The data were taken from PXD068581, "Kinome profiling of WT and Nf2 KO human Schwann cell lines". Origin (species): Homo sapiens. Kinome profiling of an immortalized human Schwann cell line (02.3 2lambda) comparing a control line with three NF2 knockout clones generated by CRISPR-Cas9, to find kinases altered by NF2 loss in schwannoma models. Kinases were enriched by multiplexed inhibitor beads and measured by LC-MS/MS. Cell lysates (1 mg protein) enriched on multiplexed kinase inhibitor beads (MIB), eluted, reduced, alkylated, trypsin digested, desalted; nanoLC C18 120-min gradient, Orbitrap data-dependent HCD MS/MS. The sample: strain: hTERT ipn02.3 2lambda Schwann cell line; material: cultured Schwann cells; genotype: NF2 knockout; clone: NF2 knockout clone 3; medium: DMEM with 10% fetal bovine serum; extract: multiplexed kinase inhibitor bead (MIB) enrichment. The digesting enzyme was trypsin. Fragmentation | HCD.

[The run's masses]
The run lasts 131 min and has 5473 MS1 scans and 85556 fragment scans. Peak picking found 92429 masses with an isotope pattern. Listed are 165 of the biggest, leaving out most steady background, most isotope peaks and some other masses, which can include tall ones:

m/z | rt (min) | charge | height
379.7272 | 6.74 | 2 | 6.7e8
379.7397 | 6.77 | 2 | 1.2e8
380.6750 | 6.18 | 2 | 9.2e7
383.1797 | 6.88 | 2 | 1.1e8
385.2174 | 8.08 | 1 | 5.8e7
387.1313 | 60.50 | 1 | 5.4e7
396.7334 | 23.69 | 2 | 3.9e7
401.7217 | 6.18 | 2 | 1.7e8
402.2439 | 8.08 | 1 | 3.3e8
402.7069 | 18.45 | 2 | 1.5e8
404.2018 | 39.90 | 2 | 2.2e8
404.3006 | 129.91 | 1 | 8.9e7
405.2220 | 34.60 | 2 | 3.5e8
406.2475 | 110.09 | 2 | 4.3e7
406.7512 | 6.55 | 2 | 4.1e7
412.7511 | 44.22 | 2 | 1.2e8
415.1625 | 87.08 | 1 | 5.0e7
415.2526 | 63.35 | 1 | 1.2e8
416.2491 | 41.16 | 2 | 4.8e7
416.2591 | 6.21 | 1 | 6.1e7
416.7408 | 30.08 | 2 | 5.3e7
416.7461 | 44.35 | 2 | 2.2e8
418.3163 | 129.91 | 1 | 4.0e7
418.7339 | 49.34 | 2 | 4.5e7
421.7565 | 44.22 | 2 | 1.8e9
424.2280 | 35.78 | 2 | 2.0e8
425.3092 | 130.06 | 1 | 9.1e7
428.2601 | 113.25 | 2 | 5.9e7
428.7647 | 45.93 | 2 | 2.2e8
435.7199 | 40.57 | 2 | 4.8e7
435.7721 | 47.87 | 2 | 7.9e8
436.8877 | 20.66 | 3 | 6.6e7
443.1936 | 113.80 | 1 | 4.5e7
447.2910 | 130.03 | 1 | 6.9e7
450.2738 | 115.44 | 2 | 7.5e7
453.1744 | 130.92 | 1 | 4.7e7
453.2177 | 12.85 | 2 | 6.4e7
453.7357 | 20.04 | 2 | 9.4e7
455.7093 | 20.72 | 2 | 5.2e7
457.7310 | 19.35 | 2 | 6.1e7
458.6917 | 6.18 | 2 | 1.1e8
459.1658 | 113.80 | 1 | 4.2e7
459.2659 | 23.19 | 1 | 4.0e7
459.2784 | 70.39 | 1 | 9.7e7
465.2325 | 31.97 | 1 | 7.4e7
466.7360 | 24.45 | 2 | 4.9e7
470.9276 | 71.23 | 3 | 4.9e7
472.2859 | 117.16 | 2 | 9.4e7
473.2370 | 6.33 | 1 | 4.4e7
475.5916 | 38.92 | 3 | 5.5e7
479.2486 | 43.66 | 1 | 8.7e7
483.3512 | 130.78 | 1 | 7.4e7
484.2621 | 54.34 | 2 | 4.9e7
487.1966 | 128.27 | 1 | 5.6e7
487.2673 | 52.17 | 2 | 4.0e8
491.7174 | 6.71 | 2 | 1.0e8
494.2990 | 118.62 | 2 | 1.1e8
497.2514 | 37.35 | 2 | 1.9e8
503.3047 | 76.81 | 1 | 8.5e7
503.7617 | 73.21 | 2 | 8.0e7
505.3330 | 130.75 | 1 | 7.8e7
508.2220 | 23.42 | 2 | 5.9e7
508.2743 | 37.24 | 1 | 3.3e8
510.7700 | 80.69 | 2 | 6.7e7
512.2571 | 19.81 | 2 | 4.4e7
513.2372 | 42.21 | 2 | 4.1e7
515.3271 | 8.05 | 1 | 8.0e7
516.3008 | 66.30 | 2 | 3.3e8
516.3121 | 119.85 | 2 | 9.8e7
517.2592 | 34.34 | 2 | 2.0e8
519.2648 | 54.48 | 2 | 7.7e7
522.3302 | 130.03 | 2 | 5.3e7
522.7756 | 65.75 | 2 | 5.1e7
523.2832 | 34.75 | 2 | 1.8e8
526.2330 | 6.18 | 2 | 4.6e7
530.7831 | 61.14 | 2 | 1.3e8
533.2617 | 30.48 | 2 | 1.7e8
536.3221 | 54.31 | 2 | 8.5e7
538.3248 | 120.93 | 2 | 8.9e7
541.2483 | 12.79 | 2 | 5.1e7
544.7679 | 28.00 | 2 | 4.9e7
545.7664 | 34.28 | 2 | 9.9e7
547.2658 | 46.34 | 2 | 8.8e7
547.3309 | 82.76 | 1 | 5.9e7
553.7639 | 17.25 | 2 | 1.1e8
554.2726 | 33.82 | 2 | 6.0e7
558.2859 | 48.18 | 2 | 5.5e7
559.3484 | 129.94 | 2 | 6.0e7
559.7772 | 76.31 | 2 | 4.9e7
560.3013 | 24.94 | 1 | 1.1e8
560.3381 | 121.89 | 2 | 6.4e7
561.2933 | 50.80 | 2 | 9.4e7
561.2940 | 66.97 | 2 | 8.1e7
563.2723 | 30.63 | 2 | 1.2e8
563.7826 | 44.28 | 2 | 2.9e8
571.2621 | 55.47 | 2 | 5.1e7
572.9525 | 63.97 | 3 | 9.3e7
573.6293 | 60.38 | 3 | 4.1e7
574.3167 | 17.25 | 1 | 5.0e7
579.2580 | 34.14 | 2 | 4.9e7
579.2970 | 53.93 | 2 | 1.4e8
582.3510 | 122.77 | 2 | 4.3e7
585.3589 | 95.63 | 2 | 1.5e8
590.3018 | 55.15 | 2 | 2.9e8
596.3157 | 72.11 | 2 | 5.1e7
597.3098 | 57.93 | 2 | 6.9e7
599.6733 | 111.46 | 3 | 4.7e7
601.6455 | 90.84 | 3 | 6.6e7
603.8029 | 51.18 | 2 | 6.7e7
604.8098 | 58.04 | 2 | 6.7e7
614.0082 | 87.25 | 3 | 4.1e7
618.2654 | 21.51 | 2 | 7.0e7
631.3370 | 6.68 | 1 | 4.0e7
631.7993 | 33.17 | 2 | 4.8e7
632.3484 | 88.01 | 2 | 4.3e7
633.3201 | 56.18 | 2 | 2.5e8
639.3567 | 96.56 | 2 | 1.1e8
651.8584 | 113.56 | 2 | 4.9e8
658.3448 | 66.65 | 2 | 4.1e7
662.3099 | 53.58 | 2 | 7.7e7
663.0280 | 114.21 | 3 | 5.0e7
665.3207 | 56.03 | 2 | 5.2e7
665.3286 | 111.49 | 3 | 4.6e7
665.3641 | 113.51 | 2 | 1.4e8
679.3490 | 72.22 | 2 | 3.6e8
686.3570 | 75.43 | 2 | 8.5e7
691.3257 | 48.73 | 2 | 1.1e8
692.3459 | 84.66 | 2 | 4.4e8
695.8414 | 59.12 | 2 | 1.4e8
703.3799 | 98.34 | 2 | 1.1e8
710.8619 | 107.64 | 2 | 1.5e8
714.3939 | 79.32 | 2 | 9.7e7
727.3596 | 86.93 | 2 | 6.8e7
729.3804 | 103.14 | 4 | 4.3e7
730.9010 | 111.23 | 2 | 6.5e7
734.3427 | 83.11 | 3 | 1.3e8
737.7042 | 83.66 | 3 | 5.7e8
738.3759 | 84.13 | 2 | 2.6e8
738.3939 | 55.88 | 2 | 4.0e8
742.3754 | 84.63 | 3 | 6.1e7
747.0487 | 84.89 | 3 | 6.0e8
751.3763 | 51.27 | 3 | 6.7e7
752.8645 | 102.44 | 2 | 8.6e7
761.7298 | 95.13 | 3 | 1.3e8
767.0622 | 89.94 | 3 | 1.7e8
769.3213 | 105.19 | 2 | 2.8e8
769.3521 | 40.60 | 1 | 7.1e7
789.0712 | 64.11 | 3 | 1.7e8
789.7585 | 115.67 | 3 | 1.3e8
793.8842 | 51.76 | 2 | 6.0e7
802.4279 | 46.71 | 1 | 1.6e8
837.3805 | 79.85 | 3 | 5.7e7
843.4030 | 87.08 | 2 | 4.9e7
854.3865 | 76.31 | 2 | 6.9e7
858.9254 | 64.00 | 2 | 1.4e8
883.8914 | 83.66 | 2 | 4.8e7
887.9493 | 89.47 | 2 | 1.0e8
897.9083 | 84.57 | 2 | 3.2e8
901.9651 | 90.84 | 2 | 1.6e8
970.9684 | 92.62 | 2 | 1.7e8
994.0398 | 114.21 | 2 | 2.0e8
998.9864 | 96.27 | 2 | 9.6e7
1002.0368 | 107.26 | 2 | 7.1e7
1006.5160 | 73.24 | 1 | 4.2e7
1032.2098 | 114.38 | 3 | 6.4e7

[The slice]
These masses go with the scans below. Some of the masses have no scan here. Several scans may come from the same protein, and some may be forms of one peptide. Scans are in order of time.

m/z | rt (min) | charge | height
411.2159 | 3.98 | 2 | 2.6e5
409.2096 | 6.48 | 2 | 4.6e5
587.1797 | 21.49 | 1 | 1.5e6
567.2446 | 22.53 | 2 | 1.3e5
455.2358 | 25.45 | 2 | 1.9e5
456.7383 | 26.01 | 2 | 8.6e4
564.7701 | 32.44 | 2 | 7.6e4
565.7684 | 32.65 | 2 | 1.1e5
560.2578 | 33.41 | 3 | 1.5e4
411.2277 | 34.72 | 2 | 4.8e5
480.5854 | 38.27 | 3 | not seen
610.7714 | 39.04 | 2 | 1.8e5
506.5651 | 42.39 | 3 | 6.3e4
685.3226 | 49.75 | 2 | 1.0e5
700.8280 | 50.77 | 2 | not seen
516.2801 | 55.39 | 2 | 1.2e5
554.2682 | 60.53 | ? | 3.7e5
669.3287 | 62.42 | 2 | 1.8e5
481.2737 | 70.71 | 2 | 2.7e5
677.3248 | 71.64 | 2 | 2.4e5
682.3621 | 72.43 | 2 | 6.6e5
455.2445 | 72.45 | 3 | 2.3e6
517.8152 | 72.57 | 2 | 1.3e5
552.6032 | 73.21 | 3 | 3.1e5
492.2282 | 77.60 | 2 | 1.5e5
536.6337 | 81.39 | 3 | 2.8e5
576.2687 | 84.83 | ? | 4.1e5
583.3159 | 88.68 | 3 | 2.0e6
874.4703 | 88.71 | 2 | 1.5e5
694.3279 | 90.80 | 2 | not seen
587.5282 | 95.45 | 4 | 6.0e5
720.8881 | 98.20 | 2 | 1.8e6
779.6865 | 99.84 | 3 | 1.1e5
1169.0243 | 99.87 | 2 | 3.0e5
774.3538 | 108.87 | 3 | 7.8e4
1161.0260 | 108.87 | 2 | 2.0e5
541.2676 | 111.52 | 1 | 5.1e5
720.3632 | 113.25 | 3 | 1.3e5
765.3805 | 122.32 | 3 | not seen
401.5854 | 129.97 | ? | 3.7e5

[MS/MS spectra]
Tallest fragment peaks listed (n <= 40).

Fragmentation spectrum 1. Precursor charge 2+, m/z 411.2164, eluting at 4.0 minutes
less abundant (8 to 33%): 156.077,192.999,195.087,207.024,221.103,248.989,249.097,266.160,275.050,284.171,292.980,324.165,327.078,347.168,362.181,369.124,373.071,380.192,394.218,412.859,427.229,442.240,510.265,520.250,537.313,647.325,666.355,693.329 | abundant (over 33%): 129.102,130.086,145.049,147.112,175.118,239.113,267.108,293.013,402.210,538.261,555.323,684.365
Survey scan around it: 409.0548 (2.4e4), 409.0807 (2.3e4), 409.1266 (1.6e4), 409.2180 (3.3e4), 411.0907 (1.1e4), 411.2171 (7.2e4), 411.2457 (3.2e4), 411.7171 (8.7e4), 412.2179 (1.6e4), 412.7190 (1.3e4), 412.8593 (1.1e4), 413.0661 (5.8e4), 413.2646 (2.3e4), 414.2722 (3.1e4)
Labelled peaks: y1-H2O at 129.10; y1-NH3 at 130.09; y1 at 147.11; int GH at 195.09; a2 at 239.11; b2-H2O at 249.10; y2-H2O at 266.16; b2 at 267.11; y2 at 284.17; y3-NH3 at 324.17; b3-H2O at 362.18; b3 at 380.19; precursor-H2O^2 at 402.21; y4 at 442.24; a5 at 510.27; b5-H2O at 520.25; y5-H2O at 537.31; b5 at 538.26; y5 at 555.32; y6-H2O at 666.36; y6 at 684.37
First choice: HELTGHK
How sure: near certain

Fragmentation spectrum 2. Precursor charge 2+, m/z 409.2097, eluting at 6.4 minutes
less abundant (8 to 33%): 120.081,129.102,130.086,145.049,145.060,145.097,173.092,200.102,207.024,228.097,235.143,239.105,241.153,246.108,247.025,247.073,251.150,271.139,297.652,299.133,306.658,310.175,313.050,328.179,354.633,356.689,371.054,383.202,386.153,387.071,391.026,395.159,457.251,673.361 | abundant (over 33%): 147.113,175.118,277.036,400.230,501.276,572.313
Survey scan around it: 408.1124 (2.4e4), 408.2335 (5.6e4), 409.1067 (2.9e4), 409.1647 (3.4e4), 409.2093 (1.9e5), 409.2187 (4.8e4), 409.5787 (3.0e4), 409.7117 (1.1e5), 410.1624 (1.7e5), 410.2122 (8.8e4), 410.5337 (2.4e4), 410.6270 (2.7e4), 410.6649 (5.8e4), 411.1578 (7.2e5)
Labelled peaks: b2 at 145.06; int TA-CO at 145.10; int TA at 173.09; y1 at 175.12; b3-H2O at 228.10; b3 at 246.11; b4-H2O at 299.13; y6-H2O^2 at 328.18; y7-H2O^2 at 356.69; y3-NH3 at 383.20; y3 at 400.23; y4 at 501.28; y5 at 572.31; y6 at 673.36
First choice: SGTATPQR
How sure: near certain

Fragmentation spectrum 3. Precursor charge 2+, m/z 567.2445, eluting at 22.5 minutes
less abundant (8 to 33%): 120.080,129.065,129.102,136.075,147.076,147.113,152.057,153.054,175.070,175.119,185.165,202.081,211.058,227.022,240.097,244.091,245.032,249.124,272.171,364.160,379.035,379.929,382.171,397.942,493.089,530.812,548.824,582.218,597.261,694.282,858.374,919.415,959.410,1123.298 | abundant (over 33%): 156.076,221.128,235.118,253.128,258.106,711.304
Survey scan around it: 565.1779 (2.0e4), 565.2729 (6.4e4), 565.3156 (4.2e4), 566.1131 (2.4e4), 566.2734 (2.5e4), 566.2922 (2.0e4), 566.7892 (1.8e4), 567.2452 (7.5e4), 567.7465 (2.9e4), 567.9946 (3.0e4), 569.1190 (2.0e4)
Labelled peaks: imm. F at 120.08; a2 at 147.08; y1 at 156.08; b2 at 175.07; int NS at 202.08; int TF-CO at 221.13; y2-H2O at 235.12; int TF at 249.12; y2 at 253.13; b3-H2O at 258.11; y3-H2O at 364.16; y3 at 382.17; y5 at 597.26; y6-NH3 at 694.28; y6 at 711.30; y7 at 858.37; y8 at 959.41
First choice: SSTFNSQEPH
How sure: near certain

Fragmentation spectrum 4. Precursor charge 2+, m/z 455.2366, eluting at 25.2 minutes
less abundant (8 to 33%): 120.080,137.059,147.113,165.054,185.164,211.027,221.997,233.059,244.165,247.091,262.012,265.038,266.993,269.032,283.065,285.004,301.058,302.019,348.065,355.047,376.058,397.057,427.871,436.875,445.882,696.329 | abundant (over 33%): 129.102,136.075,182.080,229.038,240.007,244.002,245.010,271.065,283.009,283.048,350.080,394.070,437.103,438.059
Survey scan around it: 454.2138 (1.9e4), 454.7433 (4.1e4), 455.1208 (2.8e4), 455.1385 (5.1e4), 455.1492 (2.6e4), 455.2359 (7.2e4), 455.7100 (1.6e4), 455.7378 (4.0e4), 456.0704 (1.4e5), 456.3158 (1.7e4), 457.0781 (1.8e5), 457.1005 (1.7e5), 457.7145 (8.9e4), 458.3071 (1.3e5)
Labelled peaks: imm. Y at 136.08; y1 at 182.08
First choice: KNPVTSTY
How sure: toss-up

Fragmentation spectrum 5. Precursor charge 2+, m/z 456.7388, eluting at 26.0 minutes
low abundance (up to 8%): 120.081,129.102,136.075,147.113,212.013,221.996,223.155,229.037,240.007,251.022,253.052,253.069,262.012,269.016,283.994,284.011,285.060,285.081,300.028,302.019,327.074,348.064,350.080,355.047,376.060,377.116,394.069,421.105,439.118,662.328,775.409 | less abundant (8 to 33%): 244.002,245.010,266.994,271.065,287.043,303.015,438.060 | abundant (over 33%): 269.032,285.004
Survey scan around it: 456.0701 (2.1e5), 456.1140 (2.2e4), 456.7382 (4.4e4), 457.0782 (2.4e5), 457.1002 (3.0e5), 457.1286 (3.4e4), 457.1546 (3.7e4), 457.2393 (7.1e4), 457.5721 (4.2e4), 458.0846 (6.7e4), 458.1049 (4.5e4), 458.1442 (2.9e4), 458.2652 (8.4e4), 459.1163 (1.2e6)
Labelled peaks: a2 at 223.16; y5 at 662.33; y6 at 775.41
First choice: HIVDC[+57.0215]IR
How sure: very likely

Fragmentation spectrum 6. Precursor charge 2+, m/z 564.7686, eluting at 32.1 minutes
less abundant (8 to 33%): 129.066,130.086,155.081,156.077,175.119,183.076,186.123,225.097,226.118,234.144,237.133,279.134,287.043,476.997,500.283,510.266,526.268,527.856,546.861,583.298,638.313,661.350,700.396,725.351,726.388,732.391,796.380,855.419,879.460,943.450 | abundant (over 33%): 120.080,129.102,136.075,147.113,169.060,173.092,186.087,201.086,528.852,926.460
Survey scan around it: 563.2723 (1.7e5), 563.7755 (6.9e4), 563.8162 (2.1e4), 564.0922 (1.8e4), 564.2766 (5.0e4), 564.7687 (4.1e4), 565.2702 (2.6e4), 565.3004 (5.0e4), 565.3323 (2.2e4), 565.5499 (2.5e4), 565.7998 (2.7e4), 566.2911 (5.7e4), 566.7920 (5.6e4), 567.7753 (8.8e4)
Labelled peaks: imm. F at 120.08; y1-H2O at 129.10; y1-NH3 at 130.09; y1 at 147.11; b2-NH3 at 169.06; b2 at 186.09; y6 at 638.31; y7-CH4SO at 661.35; y7 at 725.35; y8 at 796.38; y9 at 943.45
First choice: GQFASSGLSM[+15.9949]K
How sure: near certain

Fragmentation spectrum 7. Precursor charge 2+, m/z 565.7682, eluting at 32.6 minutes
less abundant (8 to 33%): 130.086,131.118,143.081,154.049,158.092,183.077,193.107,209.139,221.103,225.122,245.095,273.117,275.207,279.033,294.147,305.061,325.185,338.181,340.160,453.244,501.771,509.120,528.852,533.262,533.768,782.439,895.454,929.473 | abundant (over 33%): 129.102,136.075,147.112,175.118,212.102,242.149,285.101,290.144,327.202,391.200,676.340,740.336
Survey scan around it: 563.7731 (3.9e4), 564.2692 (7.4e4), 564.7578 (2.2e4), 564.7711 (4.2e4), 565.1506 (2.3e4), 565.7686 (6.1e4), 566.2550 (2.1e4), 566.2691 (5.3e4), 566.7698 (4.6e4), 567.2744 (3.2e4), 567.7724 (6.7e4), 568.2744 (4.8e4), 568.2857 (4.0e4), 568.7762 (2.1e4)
Labelled peaks: y1-H2O at 129.10; y1-NH3 at 130.09; y1 at 147.11; b2-CH4SO at 221.10; b2 at 285.10; y2 at 294.15; y3-CH4SO at 327.20; y3 at 391.20; precursor-CH4SO^2 at 533.77; b6-CH4SO at 676.34; b6 at 740.34; y7-CH4SO at 782.44; y8-CH4SO at 929.47
First choice: HM[+15.9949]LQVDPM[+15.9949]K
How sure: near certain

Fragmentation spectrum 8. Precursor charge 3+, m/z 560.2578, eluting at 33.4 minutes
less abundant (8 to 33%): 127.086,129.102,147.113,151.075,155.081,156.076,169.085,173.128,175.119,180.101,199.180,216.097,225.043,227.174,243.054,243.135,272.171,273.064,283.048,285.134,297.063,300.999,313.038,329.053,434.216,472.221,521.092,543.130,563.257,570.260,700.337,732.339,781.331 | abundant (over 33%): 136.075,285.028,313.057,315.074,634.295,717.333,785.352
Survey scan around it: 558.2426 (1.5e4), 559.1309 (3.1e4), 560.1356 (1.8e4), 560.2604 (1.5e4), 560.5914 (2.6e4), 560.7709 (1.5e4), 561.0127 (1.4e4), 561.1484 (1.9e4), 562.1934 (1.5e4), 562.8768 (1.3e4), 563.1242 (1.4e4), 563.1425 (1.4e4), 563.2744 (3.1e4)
Labelled peaks: y1 at 175.12; b2 at 216.10; y3 at 434.22; y4 at 563.26; y5 at 634.30; y12-CH4SO^2 at 700.34; y6-CH4SO at 717.33; y12^2 at 732.34; y6 at 781.33; b7 at 785.35
First choice: SQSRPNDIM[+15.9949]AEVC[+57.0215]R
How sure: near certain

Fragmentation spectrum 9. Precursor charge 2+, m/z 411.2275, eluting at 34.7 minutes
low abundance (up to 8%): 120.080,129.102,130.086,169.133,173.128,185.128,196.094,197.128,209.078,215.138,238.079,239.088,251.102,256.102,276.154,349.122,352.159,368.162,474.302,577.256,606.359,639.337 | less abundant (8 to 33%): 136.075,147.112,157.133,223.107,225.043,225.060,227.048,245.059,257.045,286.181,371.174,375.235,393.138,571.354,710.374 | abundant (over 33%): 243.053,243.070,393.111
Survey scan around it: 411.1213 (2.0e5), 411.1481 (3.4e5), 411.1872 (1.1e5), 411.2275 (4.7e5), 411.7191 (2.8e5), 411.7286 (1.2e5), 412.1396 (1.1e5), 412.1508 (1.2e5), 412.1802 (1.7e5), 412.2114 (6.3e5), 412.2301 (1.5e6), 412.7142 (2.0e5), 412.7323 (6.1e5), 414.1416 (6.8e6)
Labelled peaks: imm. Y at 136.08; a2 at 223.11; b2 at 251.10; y5^2 at 286.18; y3 at 375.24; y4 at 474.30; y5 at 571.35
First choice: YSPVLSR
How sure: very likely

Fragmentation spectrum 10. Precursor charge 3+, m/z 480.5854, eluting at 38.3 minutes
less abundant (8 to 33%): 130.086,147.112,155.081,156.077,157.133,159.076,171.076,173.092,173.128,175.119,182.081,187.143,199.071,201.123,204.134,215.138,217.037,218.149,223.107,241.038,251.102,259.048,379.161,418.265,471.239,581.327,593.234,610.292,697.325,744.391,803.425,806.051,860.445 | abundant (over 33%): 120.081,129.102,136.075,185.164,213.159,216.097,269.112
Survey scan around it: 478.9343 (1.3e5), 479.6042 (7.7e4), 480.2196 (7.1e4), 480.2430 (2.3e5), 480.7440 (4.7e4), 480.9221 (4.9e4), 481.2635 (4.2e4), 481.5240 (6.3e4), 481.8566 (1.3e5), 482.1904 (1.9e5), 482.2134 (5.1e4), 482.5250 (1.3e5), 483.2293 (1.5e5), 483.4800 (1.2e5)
Labelled peaks: y1-H2O at 129.10; y1-NH3 at 130.09; y1 at 147.11; b2-H2O at 171.08; y2 at 204.13; b12-NH3^2 at 610.29; b8 at 803.43
First choice: STLETITGQHPAGK
How sure: toss-up

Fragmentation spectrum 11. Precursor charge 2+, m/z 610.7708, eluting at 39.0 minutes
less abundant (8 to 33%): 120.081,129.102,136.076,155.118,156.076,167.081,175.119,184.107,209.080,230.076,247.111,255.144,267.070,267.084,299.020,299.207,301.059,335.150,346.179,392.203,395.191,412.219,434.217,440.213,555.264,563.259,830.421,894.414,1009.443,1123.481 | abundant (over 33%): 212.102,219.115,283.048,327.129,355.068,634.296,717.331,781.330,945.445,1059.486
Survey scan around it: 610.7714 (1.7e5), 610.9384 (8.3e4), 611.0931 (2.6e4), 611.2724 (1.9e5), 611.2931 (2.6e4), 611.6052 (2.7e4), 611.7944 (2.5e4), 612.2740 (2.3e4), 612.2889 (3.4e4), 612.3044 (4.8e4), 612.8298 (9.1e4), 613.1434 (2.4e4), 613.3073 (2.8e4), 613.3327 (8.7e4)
Compared with scan 8, this peptide measures about 458.22 Da lighter. The peaks in common include scan 8's y1, y3, y4, y5 and y6. Shifted by that mass: that scan's b7 to 327.13 (b3 here).
Labelled peaks: y1 at 175.12; a2 at 184.11; b2 at 212.10; b3 at 327.13; y2 at 335.15; a4 at 412.22; y3 at 434.22; b4 at 440.21; y4 at 563.26; y5 at 634.30; y6-CH4SO at 717.33; y6 at 781.33; y7-CH4SO at 830.42; y7 at 894.41; y8-CH4SO at 945.45; y8 at 1009.44; y9-CH4SO at 1059.49; y9 at 1123.48
First choice: PNDIM[+15.9949]AEVC[+57.0215]R
How sure: near certain

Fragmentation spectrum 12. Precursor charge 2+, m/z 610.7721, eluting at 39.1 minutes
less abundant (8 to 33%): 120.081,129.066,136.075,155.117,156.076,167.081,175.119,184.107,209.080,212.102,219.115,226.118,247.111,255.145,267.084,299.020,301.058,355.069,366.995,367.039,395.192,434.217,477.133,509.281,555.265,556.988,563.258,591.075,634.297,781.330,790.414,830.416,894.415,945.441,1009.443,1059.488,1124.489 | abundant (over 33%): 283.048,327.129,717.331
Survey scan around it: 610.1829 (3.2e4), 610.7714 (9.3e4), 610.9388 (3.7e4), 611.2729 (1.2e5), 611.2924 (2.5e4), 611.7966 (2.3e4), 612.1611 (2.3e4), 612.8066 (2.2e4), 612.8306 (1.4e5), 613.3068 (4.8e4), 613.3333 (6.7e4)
Same precursor as scan 11 and at about the same time. Shared peaks include that scan's b3, y1, y3, y4, y5, y6, y7 and y8.
Labelled peaks: y1 at 175.12; a2 at 184.11; b2 at 212.10; b3 at 327.13; y3 at 434.22; y4 at 563.26; y5 at 634.30; y6-CH4SO at 717.33; y6 at 781.33; y7-CH4SO at 830.42; y7 at 894.42; y8-CH4SO at 945.44; y8 at 1009.44; y9-CH4SO at 1059.49
First choice: PNDIM[+15.9949]AEVC[+57.0215]R
How sure: near certain

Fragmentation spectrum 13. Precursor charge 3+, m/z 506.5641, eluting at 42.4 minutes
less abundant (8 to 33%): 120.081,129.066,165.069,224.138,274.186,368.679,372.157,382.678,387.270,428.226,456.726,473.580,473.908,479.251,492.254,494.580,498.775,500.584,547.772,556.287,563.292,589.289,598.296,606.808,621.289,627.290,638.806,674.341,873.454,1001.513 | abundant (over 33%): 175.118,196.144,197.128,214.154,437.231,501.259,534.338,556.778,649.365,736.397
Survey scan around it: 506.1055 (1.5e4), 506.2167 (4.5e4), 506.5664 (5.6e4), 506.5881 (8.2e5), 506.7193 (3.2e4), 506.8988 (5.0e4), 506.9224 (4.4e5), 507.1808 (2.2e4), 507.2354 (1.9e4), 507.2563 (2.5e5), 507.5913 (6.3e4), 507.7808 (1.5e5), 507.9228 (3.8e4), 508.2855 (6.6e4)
Labelled peaks: y1 at 175.12; y8-H2O^2 at 428.23; y8^2 at 437.23; y10-H2O^2 at 492.25; y10^2 at 501.26; y11-H2O^2 at 556.78; y8 at 873.45; y10 at 1001.51
First choice: EEEEGAEASARSPR
How sure: toss-up
Likely also present: QIM[+15.9949]QGAHSDFIVR, 3+, precursor 506.59. Ions: y2 at 274.19; y3 at 387.27; y4 at 534.34; y5 at 649.37; y6 at 736.40

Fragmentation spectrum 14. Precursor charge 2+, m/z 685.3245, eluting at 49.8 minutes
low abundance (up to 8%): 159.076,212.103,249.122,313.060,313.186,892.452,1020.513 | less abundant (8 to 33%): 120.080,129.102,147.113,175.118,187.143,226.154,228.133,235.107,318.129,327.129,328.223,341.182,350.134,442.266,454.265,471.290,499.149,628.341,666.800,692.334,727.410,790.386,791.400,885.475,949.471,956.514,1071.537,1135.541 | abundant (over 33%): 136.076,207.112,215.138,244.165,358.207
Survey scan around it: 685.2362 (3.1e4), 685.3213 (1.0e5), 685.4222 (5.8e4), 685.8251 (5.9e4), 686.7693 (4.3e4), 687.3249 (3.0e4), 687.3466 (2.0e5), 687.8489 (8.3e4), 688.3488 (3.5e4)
Labelled peaks: imm. Y at 136.08; y1 at 175.12; a2 at 207.11; b2 at 235.11; b3 at 350.13; y5-CH4SO at 628.34; y5 at 692.33; y6-CH4SO at 727.41; y6 at 791.40; y8-CH4SO at 885.48; y7 at 892.45; y8 at 949.47; y9-CH4SO at 956.51; y9 at 1020.51; y10-CH4SO at 1071.54; y10 at 1135.54
First choice: YADAGTVQEM[+15.9949]LR
How sure: near certain

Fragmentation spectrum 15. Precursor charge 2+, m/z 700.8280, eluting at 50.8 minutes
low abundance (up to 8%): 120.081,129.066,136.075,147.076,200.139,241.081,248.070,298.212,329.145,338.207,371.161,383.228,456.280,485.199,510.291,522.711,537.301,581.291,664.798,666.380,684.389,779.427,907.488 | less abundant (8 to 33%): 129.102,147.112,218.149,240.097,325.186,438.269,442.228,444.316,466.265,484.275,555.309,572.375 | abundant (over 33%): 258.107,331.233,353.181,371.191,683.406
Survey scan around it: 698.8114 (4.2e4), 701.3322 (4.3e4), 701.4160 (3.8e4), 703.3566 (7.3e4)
Labelled peaks: y1-H2O at 129.10; imm. Y at 136.08; y1 at 147.11; b2 at 248.07; y5 at 581.29; y7 at 779.43; y8 at 907.49
First choice: SC[+57.0215]M[+15.9949]VQVVAAYEK
How sure: very likely

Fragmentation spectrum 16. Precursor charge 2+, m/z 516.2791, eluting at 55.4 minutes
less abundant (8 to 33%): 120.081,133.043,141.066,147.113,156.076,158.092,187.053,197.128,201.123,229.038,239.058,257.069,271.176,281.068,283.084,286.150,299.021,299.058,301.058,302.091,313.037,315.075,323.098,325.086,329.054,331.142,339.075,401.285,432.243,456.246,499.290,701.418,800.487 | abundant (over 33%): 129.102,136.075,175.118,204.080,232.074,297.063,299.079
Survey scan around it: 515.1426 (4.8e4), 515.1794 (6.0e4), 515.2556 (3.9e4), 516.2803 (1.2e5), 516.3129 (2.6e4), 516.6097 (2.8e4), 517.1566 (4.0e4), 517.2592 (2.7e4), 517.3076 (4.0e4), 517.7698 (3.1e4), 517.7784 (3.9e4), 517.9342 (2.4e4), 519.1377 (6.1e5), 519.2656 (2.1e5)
Labelled peaks: y1-H2O at 129.10; a1 at 133.04; y1 at 147.11; a2 at 204.08; b2 at 232.07; b3 at 331.14; y4 at 432.24; y7 at 701.42; y8 at 800.49
First choice: C[+57.0215]AVGLVDAVK
How sure: very likely

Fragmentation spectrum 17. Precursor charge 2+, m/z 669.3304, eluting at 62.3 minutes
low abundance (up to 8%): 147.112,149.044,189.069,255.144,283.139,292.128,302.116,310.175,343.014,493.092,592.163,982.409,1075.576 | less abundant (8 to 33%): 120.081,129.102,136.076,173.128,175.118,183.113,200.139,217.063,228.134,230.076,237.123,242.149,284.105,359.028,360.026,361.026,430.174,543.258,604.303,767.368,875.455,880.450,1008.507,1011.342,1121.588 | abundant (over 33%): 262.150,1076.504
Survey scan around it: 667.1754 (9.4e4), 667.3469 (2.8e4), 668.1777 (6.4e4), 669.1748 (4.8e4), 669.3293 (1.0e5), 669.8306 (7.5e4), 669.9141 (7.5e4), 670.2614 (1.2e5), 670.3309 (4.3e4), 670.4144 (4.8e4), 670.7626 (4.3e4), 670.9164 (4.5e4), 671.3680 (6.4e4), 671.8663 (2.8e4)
Labelled peaks: imm. Y at 136.08; y1 at 175.12; int S[-18.0106]L at 183.11; a2 at 189.07; int QV-CO at 200.14; b2 at 217.06; int QV at 228.13; int LQ at 242.15; y2 at 262.15; int YQ at 292.13; y5 at 604.30; y6 at 767.37; y7 at 880.45; y8 at 1008.51; b9 at 1076.50; y9 at 1121.59
First choice: M[+15.9949]S[-18.0106]LQLYQVDSR
How sure: very likely

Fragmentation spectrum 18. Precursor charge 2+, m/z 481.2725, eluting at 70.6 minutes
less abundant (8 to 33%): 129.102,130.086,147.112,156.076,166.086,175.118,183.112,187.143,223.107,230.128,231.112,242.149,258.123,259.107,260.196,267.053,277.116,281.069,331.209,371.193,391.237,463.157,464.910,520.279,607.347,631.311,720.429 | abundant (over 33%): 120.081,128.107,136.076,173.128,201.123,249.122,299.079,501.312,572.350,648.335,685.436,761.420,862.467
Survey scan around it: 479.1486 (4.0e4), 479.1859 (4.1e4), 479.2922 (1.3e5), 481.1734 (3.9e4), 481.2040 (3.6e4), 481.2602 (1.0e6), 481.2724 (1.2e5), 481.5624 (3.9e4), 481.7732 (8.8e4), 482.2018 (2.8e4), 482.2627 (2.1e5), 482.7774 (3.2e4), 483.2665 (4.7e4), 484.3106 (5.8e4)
Labelled peaks: y1-H2O at 129.10; y1-NH3 at 130.09; y1 at 147.11; a2 at 173.13; b2-H2O at 183.11; b2 at 201.12; y2 at 260.20; int LQE at 371.19; y3 at 391.24; y4 at 520.28; y5-NH3 at 631.31; y5 at 648.34; y6 at 761.42; y7 at 862.47
First choice: VTLQEMLK
How sure: near certain

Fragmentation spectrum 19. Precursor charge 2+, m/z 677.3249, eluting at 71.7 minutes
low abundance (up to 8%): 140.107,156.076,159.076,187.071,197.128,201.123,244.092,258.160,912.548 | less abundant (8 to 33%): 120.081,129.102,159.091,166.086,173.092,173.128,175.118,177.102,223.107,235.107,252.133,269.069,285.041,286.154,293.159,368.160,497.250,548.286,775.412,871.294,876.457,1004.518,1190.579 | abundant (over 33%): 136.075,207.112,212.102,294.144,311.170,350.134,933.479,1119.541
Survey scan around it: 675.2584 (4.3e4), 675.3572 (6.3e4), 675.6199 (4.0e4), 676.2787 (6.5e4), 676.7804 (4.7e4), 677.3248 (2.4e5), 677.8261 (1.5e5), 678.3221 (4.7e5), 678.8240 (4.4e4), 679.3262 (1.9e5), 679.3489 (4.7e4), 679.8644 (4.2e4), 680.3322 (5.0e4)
Relative to scan 14, this peptide measures about 16.00 Da lighter. The peaks in common include that scan's b2, b3 and y1. Shifted by that mass: scan 14's y6 to 775.41, y7 to 876.46, y8 to 933.48, y9 to 1004.52, y10 to 1119.54.
Labelled peaks: imm. Y at 136.08; int GT at 159.08; int TV-CO at 173.13; y1 at 175.12; int AD at 187.07; int TV at 201.12; a2 at 207.11; b2 at 235.11; int DAG at 244.09; b3 at 350.13; y4 at 548.29; y6 at 775.41; y7 at 876.46; y8 at 933.48; y9 at 1004.52; y10 at 1119.54; y11 at 1190.58
First choice: YADAGTVQEMLR
How sure: near certain

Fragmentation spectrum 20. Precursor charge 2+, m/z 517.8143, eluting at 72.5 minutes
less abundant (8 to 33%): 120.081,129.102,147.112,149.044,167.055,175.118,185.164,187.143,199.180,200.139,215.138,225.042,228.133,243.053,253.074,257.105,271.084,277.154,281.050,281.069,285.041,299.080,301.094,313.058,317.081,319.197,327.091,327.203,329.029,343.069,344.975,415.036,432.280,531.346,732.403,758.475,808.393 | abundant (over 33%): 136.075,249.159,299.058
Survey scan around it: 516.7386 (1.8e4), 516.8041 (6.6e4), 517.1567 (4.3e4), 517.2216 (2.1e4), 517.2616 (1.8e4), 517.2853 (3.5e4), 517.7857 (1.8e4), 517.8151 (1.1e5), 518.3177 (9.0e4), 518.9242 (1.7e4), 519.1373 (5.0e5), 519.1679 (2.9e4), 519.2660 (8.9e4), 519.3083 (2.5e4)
Labelled peaks: y1-H2O at 129.10; imm. Y at 136.08; y1 at 147.11; y2-H2O at 200.14; a2 at 249.16; b2 at 277.15; y3 at 319.20; int NIV at 327.20; y4 at 432.28; y5 at 531.35; y7 at 758.48
First choice: YLNIVLTAK
How sure: near certain

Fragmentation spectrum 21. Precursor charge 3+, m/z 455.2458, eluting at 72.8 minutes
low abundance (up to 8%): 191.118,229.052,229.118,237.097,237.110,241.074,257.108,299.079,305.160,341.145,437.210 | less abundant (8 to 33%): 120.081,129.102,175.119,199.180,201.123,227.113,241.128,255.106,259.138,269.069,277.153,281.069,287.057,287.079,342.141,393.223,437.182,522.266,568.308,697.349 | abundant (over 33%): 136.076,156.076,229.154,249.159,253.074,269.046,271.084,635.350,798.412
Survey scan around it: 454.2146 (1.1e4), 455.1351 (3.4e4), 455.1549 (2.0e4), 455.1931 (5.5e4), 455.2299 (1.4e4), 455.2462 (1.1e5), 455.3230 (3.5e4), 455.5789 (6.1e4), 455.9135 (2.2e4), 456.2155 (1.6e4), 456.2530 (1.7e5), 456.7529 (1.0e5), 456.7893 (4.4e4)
Labelled peaks: y1 at 156.08; a2 at 201.12; y2 at 227.11; b2 at 229.12; y3 at 342.14; y4-H2O at 437.21; y5 at 568.31; b6 at 697.35
First choice: DLKPENVLLDAH
How sure: very likely

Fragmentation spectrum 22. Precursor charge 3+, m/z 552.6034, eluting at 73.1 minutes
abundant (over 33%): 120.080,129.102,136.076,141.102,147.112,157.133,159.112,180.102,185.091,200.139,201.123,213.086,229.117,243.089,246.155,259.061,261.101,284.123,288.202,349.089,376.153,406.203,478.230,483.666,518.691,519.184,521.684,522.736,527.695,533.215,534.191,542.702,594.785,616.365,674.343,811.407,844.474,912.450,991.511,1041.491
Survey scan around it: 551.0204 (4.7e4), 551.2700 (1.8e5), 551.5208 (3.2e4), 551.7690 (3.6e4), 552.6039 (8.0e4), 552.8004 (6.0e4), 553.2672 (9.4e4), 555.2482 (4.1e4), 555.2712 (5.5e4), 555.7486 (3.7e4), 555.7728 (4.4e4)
Labelled peaks: imm. F at 120.08; a2 at 185.09; b2 at 213.09; b3 at 284.12; y2 at 288.20; y7^2 at 406.20; y10^2 at 594.79; y6 at 674.34; y7 at 811.41; y8 at 912.45; y9 at 1041.49
First choice: DPAALFETHGAEEIR
How sure: near certain
Likely also present: LM[+15.9949]DLLGEGLK, 2+, precursor 552.80. Ions: y1 at 147.11; b3 at 376.15; y6 at 616.37; y8 at 844.47; y9 at 991.51

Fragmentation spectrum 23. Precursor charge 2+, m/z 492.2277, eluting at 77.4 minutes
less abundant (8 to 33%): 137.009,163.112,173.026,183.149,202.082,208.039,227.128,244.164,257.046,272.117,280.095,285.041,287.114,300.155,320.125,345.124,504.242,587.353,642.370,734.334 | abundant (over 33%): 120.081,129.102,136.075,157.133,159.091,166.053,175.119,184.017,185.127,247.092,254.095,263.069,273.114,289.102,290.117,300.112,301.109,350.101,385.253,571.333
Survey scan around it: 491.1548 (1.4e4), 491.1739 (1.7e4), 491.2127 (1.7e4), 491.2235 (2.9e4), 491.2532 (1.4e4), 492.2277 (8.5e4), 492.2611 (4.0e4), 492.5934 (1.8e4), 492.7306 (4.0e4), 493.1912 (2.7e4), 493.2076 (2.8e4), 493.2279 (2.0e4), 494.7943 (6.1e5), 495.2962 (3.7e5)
Labelled peaks: imm. F at 120.08; a2 at 157.13; y1 at 166.05; b2 at 185.13; y2-NH3 at 263.07; y2 at 280.10; b3 at 300.16; int DFG at 320.13; y3-NH3 at 350.10; b5 at 504.24
First choice: IADFGLSNM[+15.9949]
How sure: near certain

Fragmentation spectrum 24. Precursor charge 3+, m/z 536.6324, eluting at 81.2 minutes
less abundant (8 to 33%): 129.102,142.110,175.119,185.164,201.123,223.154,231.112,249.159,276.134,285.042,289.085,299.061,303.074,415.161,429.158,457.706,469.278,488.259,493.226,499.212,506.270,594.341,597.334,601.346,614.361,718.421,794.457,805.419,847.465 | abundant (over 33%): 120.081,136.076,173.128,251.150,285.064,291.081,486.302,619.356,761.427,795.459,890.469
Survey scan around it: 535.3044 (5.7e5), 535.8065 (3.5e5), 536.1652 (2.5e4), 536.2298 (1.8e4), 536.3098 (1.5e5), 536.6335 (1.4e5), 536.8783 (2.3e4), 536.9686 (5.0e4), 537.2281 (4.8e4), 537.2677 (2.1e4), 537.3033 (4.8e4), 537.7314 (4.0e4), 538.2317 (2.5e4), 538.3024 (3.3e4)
Labelled peaks: imm. F at 120.08; int SI-CO at 173.13; y1 at 175.12; int SI at 201.12; a2 at 223.15; b2 at 251.15; int FQ at 276.13; y4-NH3 at 469.28; y4 at 486.30; b5-H2O at 488.26; b5 at 506.27; y5-NH3 at 597.33; b6-H2O at 601.35; y5 at 614.36; b6 at 619.36; b7 at 718.42; y6 at 761.43; b8 at 847.47; y7 at 890.47
First choice: HLPASIVEFQPTLR
How sure: near certain

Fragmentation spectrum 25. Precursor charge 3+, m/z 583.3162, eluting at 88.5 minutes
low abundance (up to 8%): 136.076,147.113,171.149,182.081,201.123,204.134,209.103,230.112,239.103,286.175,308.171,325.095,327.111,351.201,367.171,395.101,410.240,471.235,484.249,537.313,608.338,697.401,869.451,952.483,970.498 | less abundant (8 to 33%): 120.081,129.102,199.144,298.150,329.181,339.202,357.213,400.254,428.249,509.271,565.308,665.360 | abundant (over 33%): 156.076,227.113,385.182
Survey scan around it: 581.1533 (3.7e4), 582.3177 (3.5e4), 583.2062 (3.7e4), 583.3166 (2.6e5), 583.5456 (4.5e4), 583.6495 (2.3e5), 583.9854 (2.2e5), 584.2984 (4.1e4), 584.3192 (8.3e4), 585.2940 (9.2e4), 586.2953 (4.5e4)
Labelled peaks: imm. F at 120.08; y1-H2O at 129.10; imm. Y at 136.08; y1 at 147.11; y2 at 204.13; b4-H2O^2 at 227.11; b3 at 308.17; y3 at 351.20; b4 at 471.24; y5 at 509.27; y6 at 608.34; y7 at 665.36; b6 at 697.40; b8 at 869.45; b9-H2O at 952.48; b9 at 970.50
First choice: IGHYILGDTLGVGTFGK
How sure: near certain

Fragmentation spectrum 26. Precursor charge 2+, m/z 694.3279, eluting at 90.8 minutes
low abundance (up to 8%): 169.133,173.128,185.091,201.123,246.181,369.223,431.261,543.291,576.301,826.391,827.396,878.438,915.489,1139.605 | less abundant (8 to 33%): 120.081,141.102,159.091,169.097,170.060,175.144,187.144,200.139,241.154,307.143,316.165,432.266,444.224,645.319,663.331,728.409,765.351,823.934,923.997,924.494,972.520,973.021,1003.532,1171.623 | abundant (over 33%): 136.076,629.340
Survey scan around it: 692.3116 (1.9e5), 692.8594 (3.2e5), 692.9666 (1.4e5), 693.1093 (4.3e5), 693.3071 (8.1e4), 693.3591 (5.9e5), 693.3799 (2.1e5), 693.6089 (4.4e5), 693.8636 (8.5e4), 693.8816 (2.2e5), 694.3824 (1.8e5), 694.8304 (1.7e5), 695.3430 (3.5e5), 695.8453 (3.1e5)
Labelled peaks: imm. F at 120.08; imm. Y at 136.08; b2-H2O at 169.10; y2 at 307.14
First choice: VSGGELFDYIC[+57.0215]K
How sure: toss-up

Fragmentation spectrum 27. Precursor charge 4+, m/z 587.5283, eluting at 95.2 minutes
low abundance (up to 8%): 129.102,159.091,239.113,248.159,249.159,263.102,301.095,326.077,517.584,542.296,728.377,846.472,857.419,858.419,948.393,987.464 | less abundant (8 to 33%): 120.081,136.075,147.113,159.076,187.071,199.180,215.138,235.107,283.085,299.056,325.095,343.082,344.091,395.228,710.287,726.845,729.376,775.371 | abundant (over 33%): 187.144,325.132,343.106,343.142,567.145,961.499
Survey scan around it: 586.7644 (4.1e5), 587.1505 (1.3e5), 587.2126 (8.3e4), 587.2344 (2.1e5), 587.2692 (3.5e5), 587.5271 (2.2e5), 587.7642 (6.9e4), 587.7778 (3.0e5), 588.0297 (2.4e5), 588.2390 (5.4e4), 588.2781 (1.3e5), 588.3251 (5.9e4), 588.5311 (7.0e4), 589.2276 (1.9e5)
Labelled peaks: imm. F at 120.08; imm. Y at 136.08; a2 at 235.11; b2 at 263.10; y12^2 at 726.85; y13^2 at 775.37
First choice: DFYLATSPPDSFLDDHHLTR
How sure: toss-up

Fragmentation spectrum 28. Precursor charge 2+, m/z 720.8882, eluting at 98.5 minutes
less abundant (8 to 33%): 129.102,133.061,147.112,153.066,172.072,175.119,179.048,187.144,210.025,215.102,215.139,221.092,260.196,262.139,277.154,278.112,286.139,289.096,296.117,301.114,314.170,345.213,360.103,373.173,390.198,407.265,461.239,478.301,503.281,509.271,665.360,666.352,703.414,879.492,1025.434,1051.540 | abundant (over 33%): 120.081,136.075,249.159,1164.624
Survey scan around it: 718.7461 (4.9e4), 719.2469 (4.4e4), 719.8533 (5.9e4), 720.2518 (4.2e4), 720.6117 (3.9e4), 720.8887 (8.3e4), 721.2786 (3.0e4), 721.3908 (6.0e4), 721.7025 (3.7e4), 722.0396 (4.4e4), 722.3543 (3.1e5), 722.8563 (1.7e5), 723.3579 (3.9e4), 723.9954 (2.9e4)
Relative to scan 25, the neutral mass is about 307.16 Da lighter. Shared peaks include scan 25's y1, y5 and y7.
Labelled peaks: imm. F at 120.08; y1-H2O at 129.10; imm. Y at 136.08; y1 at 147.11; int TL-CO at 187.14; int TL at 215.14; a2 at 249.16; b2 at 277.15; int LGD at 286.14; y5 at 509.27; y7 at 665.36; y9 at 879.49; y11 at 1051.54; y12 at 1164.62
First choice: YILGDTLGVGTFGK
How sure: very likely

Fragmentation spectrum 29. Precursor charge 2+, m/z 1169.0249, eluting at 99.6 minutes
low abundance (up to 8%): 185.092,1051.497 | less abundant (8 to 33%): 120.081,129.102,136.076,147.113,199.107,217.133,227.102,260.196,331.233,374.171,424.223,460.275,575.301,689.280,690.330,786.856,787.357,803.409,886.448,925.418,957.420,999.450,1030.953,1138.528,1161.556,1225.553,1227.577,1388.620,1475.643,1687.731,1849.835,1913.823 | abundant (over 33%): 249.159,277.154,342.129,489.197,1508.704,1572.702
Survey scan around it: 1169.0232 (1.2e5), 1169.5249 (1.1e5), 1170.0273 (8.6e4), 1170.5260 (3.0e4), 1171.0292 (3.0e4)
Labelled peaks: imm. F at 120.08; y1-H2O at 129.10; imm. Y at 136.08; y1 at 147.11; int PS at 185.09; int PE-CO at 199.11; int PE at 227.10; a2 at 249.16; y2 at 260.20; b2 at 277.15; y3 at 331.23; int PED at 342.13; int FPE at 374.17; b3 at 424.22; y4 at 460.28; int FPED at 489.20; y5 at 575.30; int PEDPSY at 689.28; y6 at 690.33; y14^2 at 786.86; y14^2 iso1 at 787.36; y7 at 803.41; y8-CH4SO at 886.45; y17-CH4SO^2 at 925.42; y17^2 at 957.42; y18^2 at 1030.95; y9 at 1051.50; y10 at 1138.53; y11-CH4SO at 1161.56; y11 at 1225.55; y12 at 1388.62; y13 at 1475.64; y14-CH4SO at 1508.70; y14 at 1572.70; y15 at 1687.73; y17-CH4SO at 1849.84; y17 at 1913.82
First choice: YLFPEDPSYSSTM[+15.9949]IDDEALK
How sure: near certain

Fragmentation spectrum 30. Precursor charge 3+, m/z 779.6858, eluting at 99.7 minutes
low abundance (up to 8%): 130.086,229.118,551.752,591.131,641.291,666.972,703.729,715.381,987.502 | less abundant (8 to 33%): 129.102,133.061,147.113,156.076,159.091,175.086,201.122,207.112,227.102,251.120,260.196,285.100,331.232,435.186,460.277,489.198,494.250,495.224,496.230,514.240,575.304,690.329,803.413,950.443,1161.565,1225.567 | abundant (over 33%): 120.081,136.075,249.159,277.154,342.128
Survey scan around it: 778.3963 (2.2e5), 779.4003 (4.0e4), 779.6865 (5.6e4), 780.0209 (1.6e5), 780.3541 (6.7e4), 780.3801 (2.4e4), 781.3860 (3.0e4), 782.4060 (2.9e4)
Same neutral mass as scan 29, at another charge and at about the same time. Recurring here: that scan's y1, y2, y3, y4, y5, y6, y7 and y11.
Labelled peaks: imm. F at 120.08; y1-H2O at 129.10; y1-NH3 at 130.09; imm. Y at 136.08; y1 at 147.11; int ID-CO at 201.12; int PE at 227.10; int ID at 229.12; a2 at 249.16; y2 at 260.20; b2 at 277.15; y3 at 331.23; int PED at 342.13; int PSYS at 435.19; y4 at 460.28; int FPED at 489.20; y5 at 575.30; y6 at 690.33; y7 at 803.41; y8 at 950.44; y9-CH4SO at 987.50; y11-CH4SO at 1161.57; y11 at 1225.57
First choice: YLFPEDPSYSSTM[+15.9949]IDDEALK
How sure: near certain

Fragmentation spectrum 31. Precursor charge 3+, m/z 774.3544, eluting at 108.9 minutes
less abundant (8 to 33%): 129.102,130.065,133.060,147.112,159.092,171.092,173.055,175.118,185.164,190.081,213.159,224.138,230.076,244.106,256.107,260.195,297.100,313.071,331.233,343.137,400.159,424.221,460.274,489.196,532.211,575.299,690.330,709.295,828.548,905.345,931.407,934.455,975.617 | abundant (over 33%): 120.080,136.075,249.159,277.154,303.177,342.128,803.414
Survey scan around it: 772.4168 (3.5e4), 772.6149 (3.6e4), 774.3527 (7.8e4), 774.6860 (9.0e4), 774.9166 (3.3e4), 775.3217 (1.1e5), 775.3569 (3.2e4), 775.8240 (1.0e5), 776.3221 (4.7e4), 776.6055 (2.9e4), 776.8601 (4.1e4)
Against scan 29, the neutral mass is about 15.99 Da lighter. Shared peaks include that scan's b3, y1, y2, y3, y4, y5, y6 and y7.
Labelled peaks: imm. F at 120.08; y1-H2O at 129.10; imm. Y at 136.08; y1 at 147.11; a2 at 249.16; y2 at 260.20; b2 at 277.15; y3 at 331.23; int PED at 342.13; b3 at 424.22; y4 at 460.27; int FPED at 489.20; y5 at 575.30; y6 at 690.33; y7 at 803.41; b8-H2O at 931.41; y8 at 934.46
First choice: YLFPEDPSYSSTMIDDEALK
How sure: near certain

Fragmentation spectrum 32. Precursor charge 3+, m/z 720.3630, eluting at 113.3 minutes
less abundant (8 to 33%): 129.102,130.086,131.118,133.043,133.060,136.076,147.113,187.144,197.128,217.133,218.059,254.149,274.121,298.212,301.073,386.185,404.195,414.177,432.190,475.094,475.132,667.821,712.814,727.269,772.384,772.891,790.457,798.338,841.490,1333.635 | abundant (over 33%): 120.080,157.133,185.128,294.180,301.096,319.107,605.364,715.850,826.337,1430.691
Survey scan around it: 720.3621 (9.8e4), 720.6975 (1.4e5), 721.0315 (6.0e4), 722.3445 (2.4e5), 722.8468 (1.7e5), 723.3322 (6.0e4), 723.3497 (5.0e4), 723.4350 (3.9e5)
Labelled peaks: imm. F at 120.08; y1-H2O at 129.10; y1-NH3 at 130.09; imm. C(cam) at 133.04; y1 at 147.11; a2 at 157.13; b2 at 185.13; int VP at 197.13; int C[+57.0215]G at 218.06; int LC[+57.0215] at 274.12; y2 at 294.18; b3 at 298.21; int C[+57.0215]GT-H2O at 301.10; int C[+57.0215]GT at 319.11; int LC[+57.0215]GT at 432.19; y5 at 605.36; y12^2 at 715.85; int PFDDDH at 727.27; y13^2 at 772.38; y13^2 iso1 at 772.89; y7 at 841.49; y11 at 1333.64; y12 at 1430.69
First choice: ALLC[+57.0215]GTLPFDDDHVPTLFK
How sure: near certain

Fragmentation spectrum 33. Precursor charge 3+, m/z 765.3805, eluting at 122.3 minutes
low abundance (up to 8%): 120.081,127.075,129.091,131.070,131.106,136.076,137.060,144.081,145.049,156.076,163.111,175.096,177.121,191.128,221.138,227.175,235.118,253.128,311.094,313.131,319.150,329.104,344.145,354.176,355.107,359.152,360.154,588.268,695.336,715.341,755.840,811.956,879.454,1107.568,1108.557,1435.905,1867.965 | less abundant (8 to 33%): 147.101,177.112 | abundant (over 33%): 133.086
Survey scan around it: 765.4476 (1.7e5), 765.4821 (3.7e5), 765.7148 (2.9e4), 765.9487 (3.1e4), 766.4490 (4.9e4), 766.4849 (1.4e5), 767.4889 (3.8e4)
Labelled peaks: imm. F at 120.08; y1 at 156.08; y2-H2O at 235.12; y2 at 253.13; y3 at 354.18; b6 at 695.34; y6 at 715.34; b8 at 879.45; b10 at 1107.57
First choice: VTDHLEALIDPFDLDVFTPH
How sure: very likely

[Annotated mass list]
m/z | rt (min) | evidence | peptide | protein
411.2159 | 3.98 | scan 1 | HELTGHK | PRKAA1
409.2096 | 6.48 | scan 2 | SGTATPQR | PRKAA1
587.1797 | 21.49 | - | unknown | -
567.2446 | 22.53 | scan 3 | SSTFNSQEPH | COG1
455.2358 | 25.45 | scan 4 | KNPVTSTY (only a guess) | PRKAA1, if the peptide is right
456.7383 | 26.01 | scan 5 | HIVDC[+57.0215]IR | COG1
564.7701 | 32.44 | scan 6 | GQFASSGLSM[+15.9949]K | COG1
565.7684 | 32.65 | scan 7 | HM[+15.9949]LQVDPM[+15.9949]K | PRKAA1
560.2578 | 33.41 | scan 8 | SQSRPNDIM[+15.9949]AEVC[+57.0215]R | PRKAA1
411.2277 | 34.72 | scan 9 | YSPVLSR | COG1
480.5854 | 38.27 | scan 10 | STLETITGQHPAGK (uncertain) | COG1, if the peptide is right
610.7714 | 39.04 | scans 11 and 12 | PNDIM[+15.9949]AEVC[+57.0215]R | PRKAA1
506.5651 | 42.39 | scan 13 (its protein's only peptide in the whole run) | EEEEGAEASARSPR (uncertain) | PGR, if the peptide is right (rests on one peptide)
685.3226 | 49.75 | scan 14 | YADAGTVQEM[+15.9949]LR | COG1
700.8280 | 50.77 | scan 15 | SC[+57.0215]M[+15.9949]VQVVAAYEK | COG1
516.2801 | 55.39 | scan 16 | C[+57.0215]AVGLVDAVK | COG1
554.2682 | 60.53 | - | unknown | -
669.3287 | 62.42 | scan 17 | M[+15.9949]S[-18.0106]LQLYQVDSR | PRKAA1
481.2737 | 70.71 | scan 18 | VTLQEMLK | COG1
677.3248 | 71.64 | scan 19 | YADAGTVQEMLR | COG1
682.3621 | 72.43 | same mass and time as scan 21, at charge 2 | DLKPENVLLDAH | PRKAA1 (or a close relative)
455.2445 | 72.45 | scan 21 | DLKPENVLLDAH | PRKAA1 (or a close relative)
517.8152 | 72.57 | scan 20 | YLNIVLTAK | COG1
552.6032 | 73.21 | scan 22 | DPAALFETHGAEEIR | COG1
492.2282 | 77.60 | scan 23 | IADFGLSNM[+15.9949] | PRKAA1 (or a close relative)
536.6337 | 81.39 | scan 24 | HLPASIVEFQPTLR | COG1
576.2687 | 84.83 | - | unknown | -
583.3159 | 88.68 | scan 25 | IGHYILGDTLGVGTFGK | PRKAA1
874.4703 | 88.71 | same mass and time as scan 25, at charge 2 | IGHYILGDTLGVGTFGK | PRKAA1
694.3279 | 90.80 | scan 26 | VSGGELFDYIC[+57.0215]K (only a guess) | PRKAA1 (or a close relative), if the peptide is right
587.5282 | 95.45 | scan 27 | DFYLATSPPDSFLDDHHLTR (uncertain) | PRKAA1, if the peptide is right
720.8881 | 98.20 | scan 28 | YILGDTLGVGTFGK | PRKAA1
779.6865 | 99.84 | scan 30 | YLFPEDPSYSSTM[+15.9949]IDDEALK | PRKAA1
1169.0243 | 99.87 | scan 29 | YLFPEDPSYSSTM[+15.9949]IDDEALK | PRKAA1
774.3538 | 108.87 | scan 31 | YLFPEDPSYSSTMIDDEALK | PRKAA1
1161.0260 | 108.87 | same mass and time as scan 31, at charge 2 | YLFPEDPSYSSTMIDDEALK | PRKAA1
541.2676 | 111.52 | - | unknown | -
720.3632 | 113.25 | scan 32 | ALLC[+57.0215]GTLPFDDDHVPTLFK | PRKAA1
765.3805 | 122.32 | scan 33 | VTDHLEALIDPFDLDVFTPH | COG1
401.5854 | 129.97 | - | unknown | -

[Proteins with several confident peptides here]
- Scans 1, 2, 7, 8, 11, 12, 17, 21, 23, 25, 28, 29, 30, 31 and 32: 12 peptides of 5'-AMP-activated protein kinase catalytic subunit alpha-1 (PRKAA1, Q13131). These scans cover residues 24-40, 46-52, 150-161, 166-174, 217-235, 258-266, 286-305, 413-426, 458-468 and 486-493 of its 559 residues. 2 of the peptides could also come from a close relative. Scans 4, 26 and 27 may belong here too.
- Scans 3, 5, 6, 9, 14, 15, 16, 18, 19, 20, 22, 24 and 33: 12 peptides of Conserved oligomeric Golgi complex subunit 1 (COG1, Q8WTW3). These scans cover residues 17-31, 72-81, 166-172, 323-336, 496-506, 560-571, 580-586, 767-786, 815-823, 841-860 and 890-899 of its 980 residues. Scan 10 may belong here too.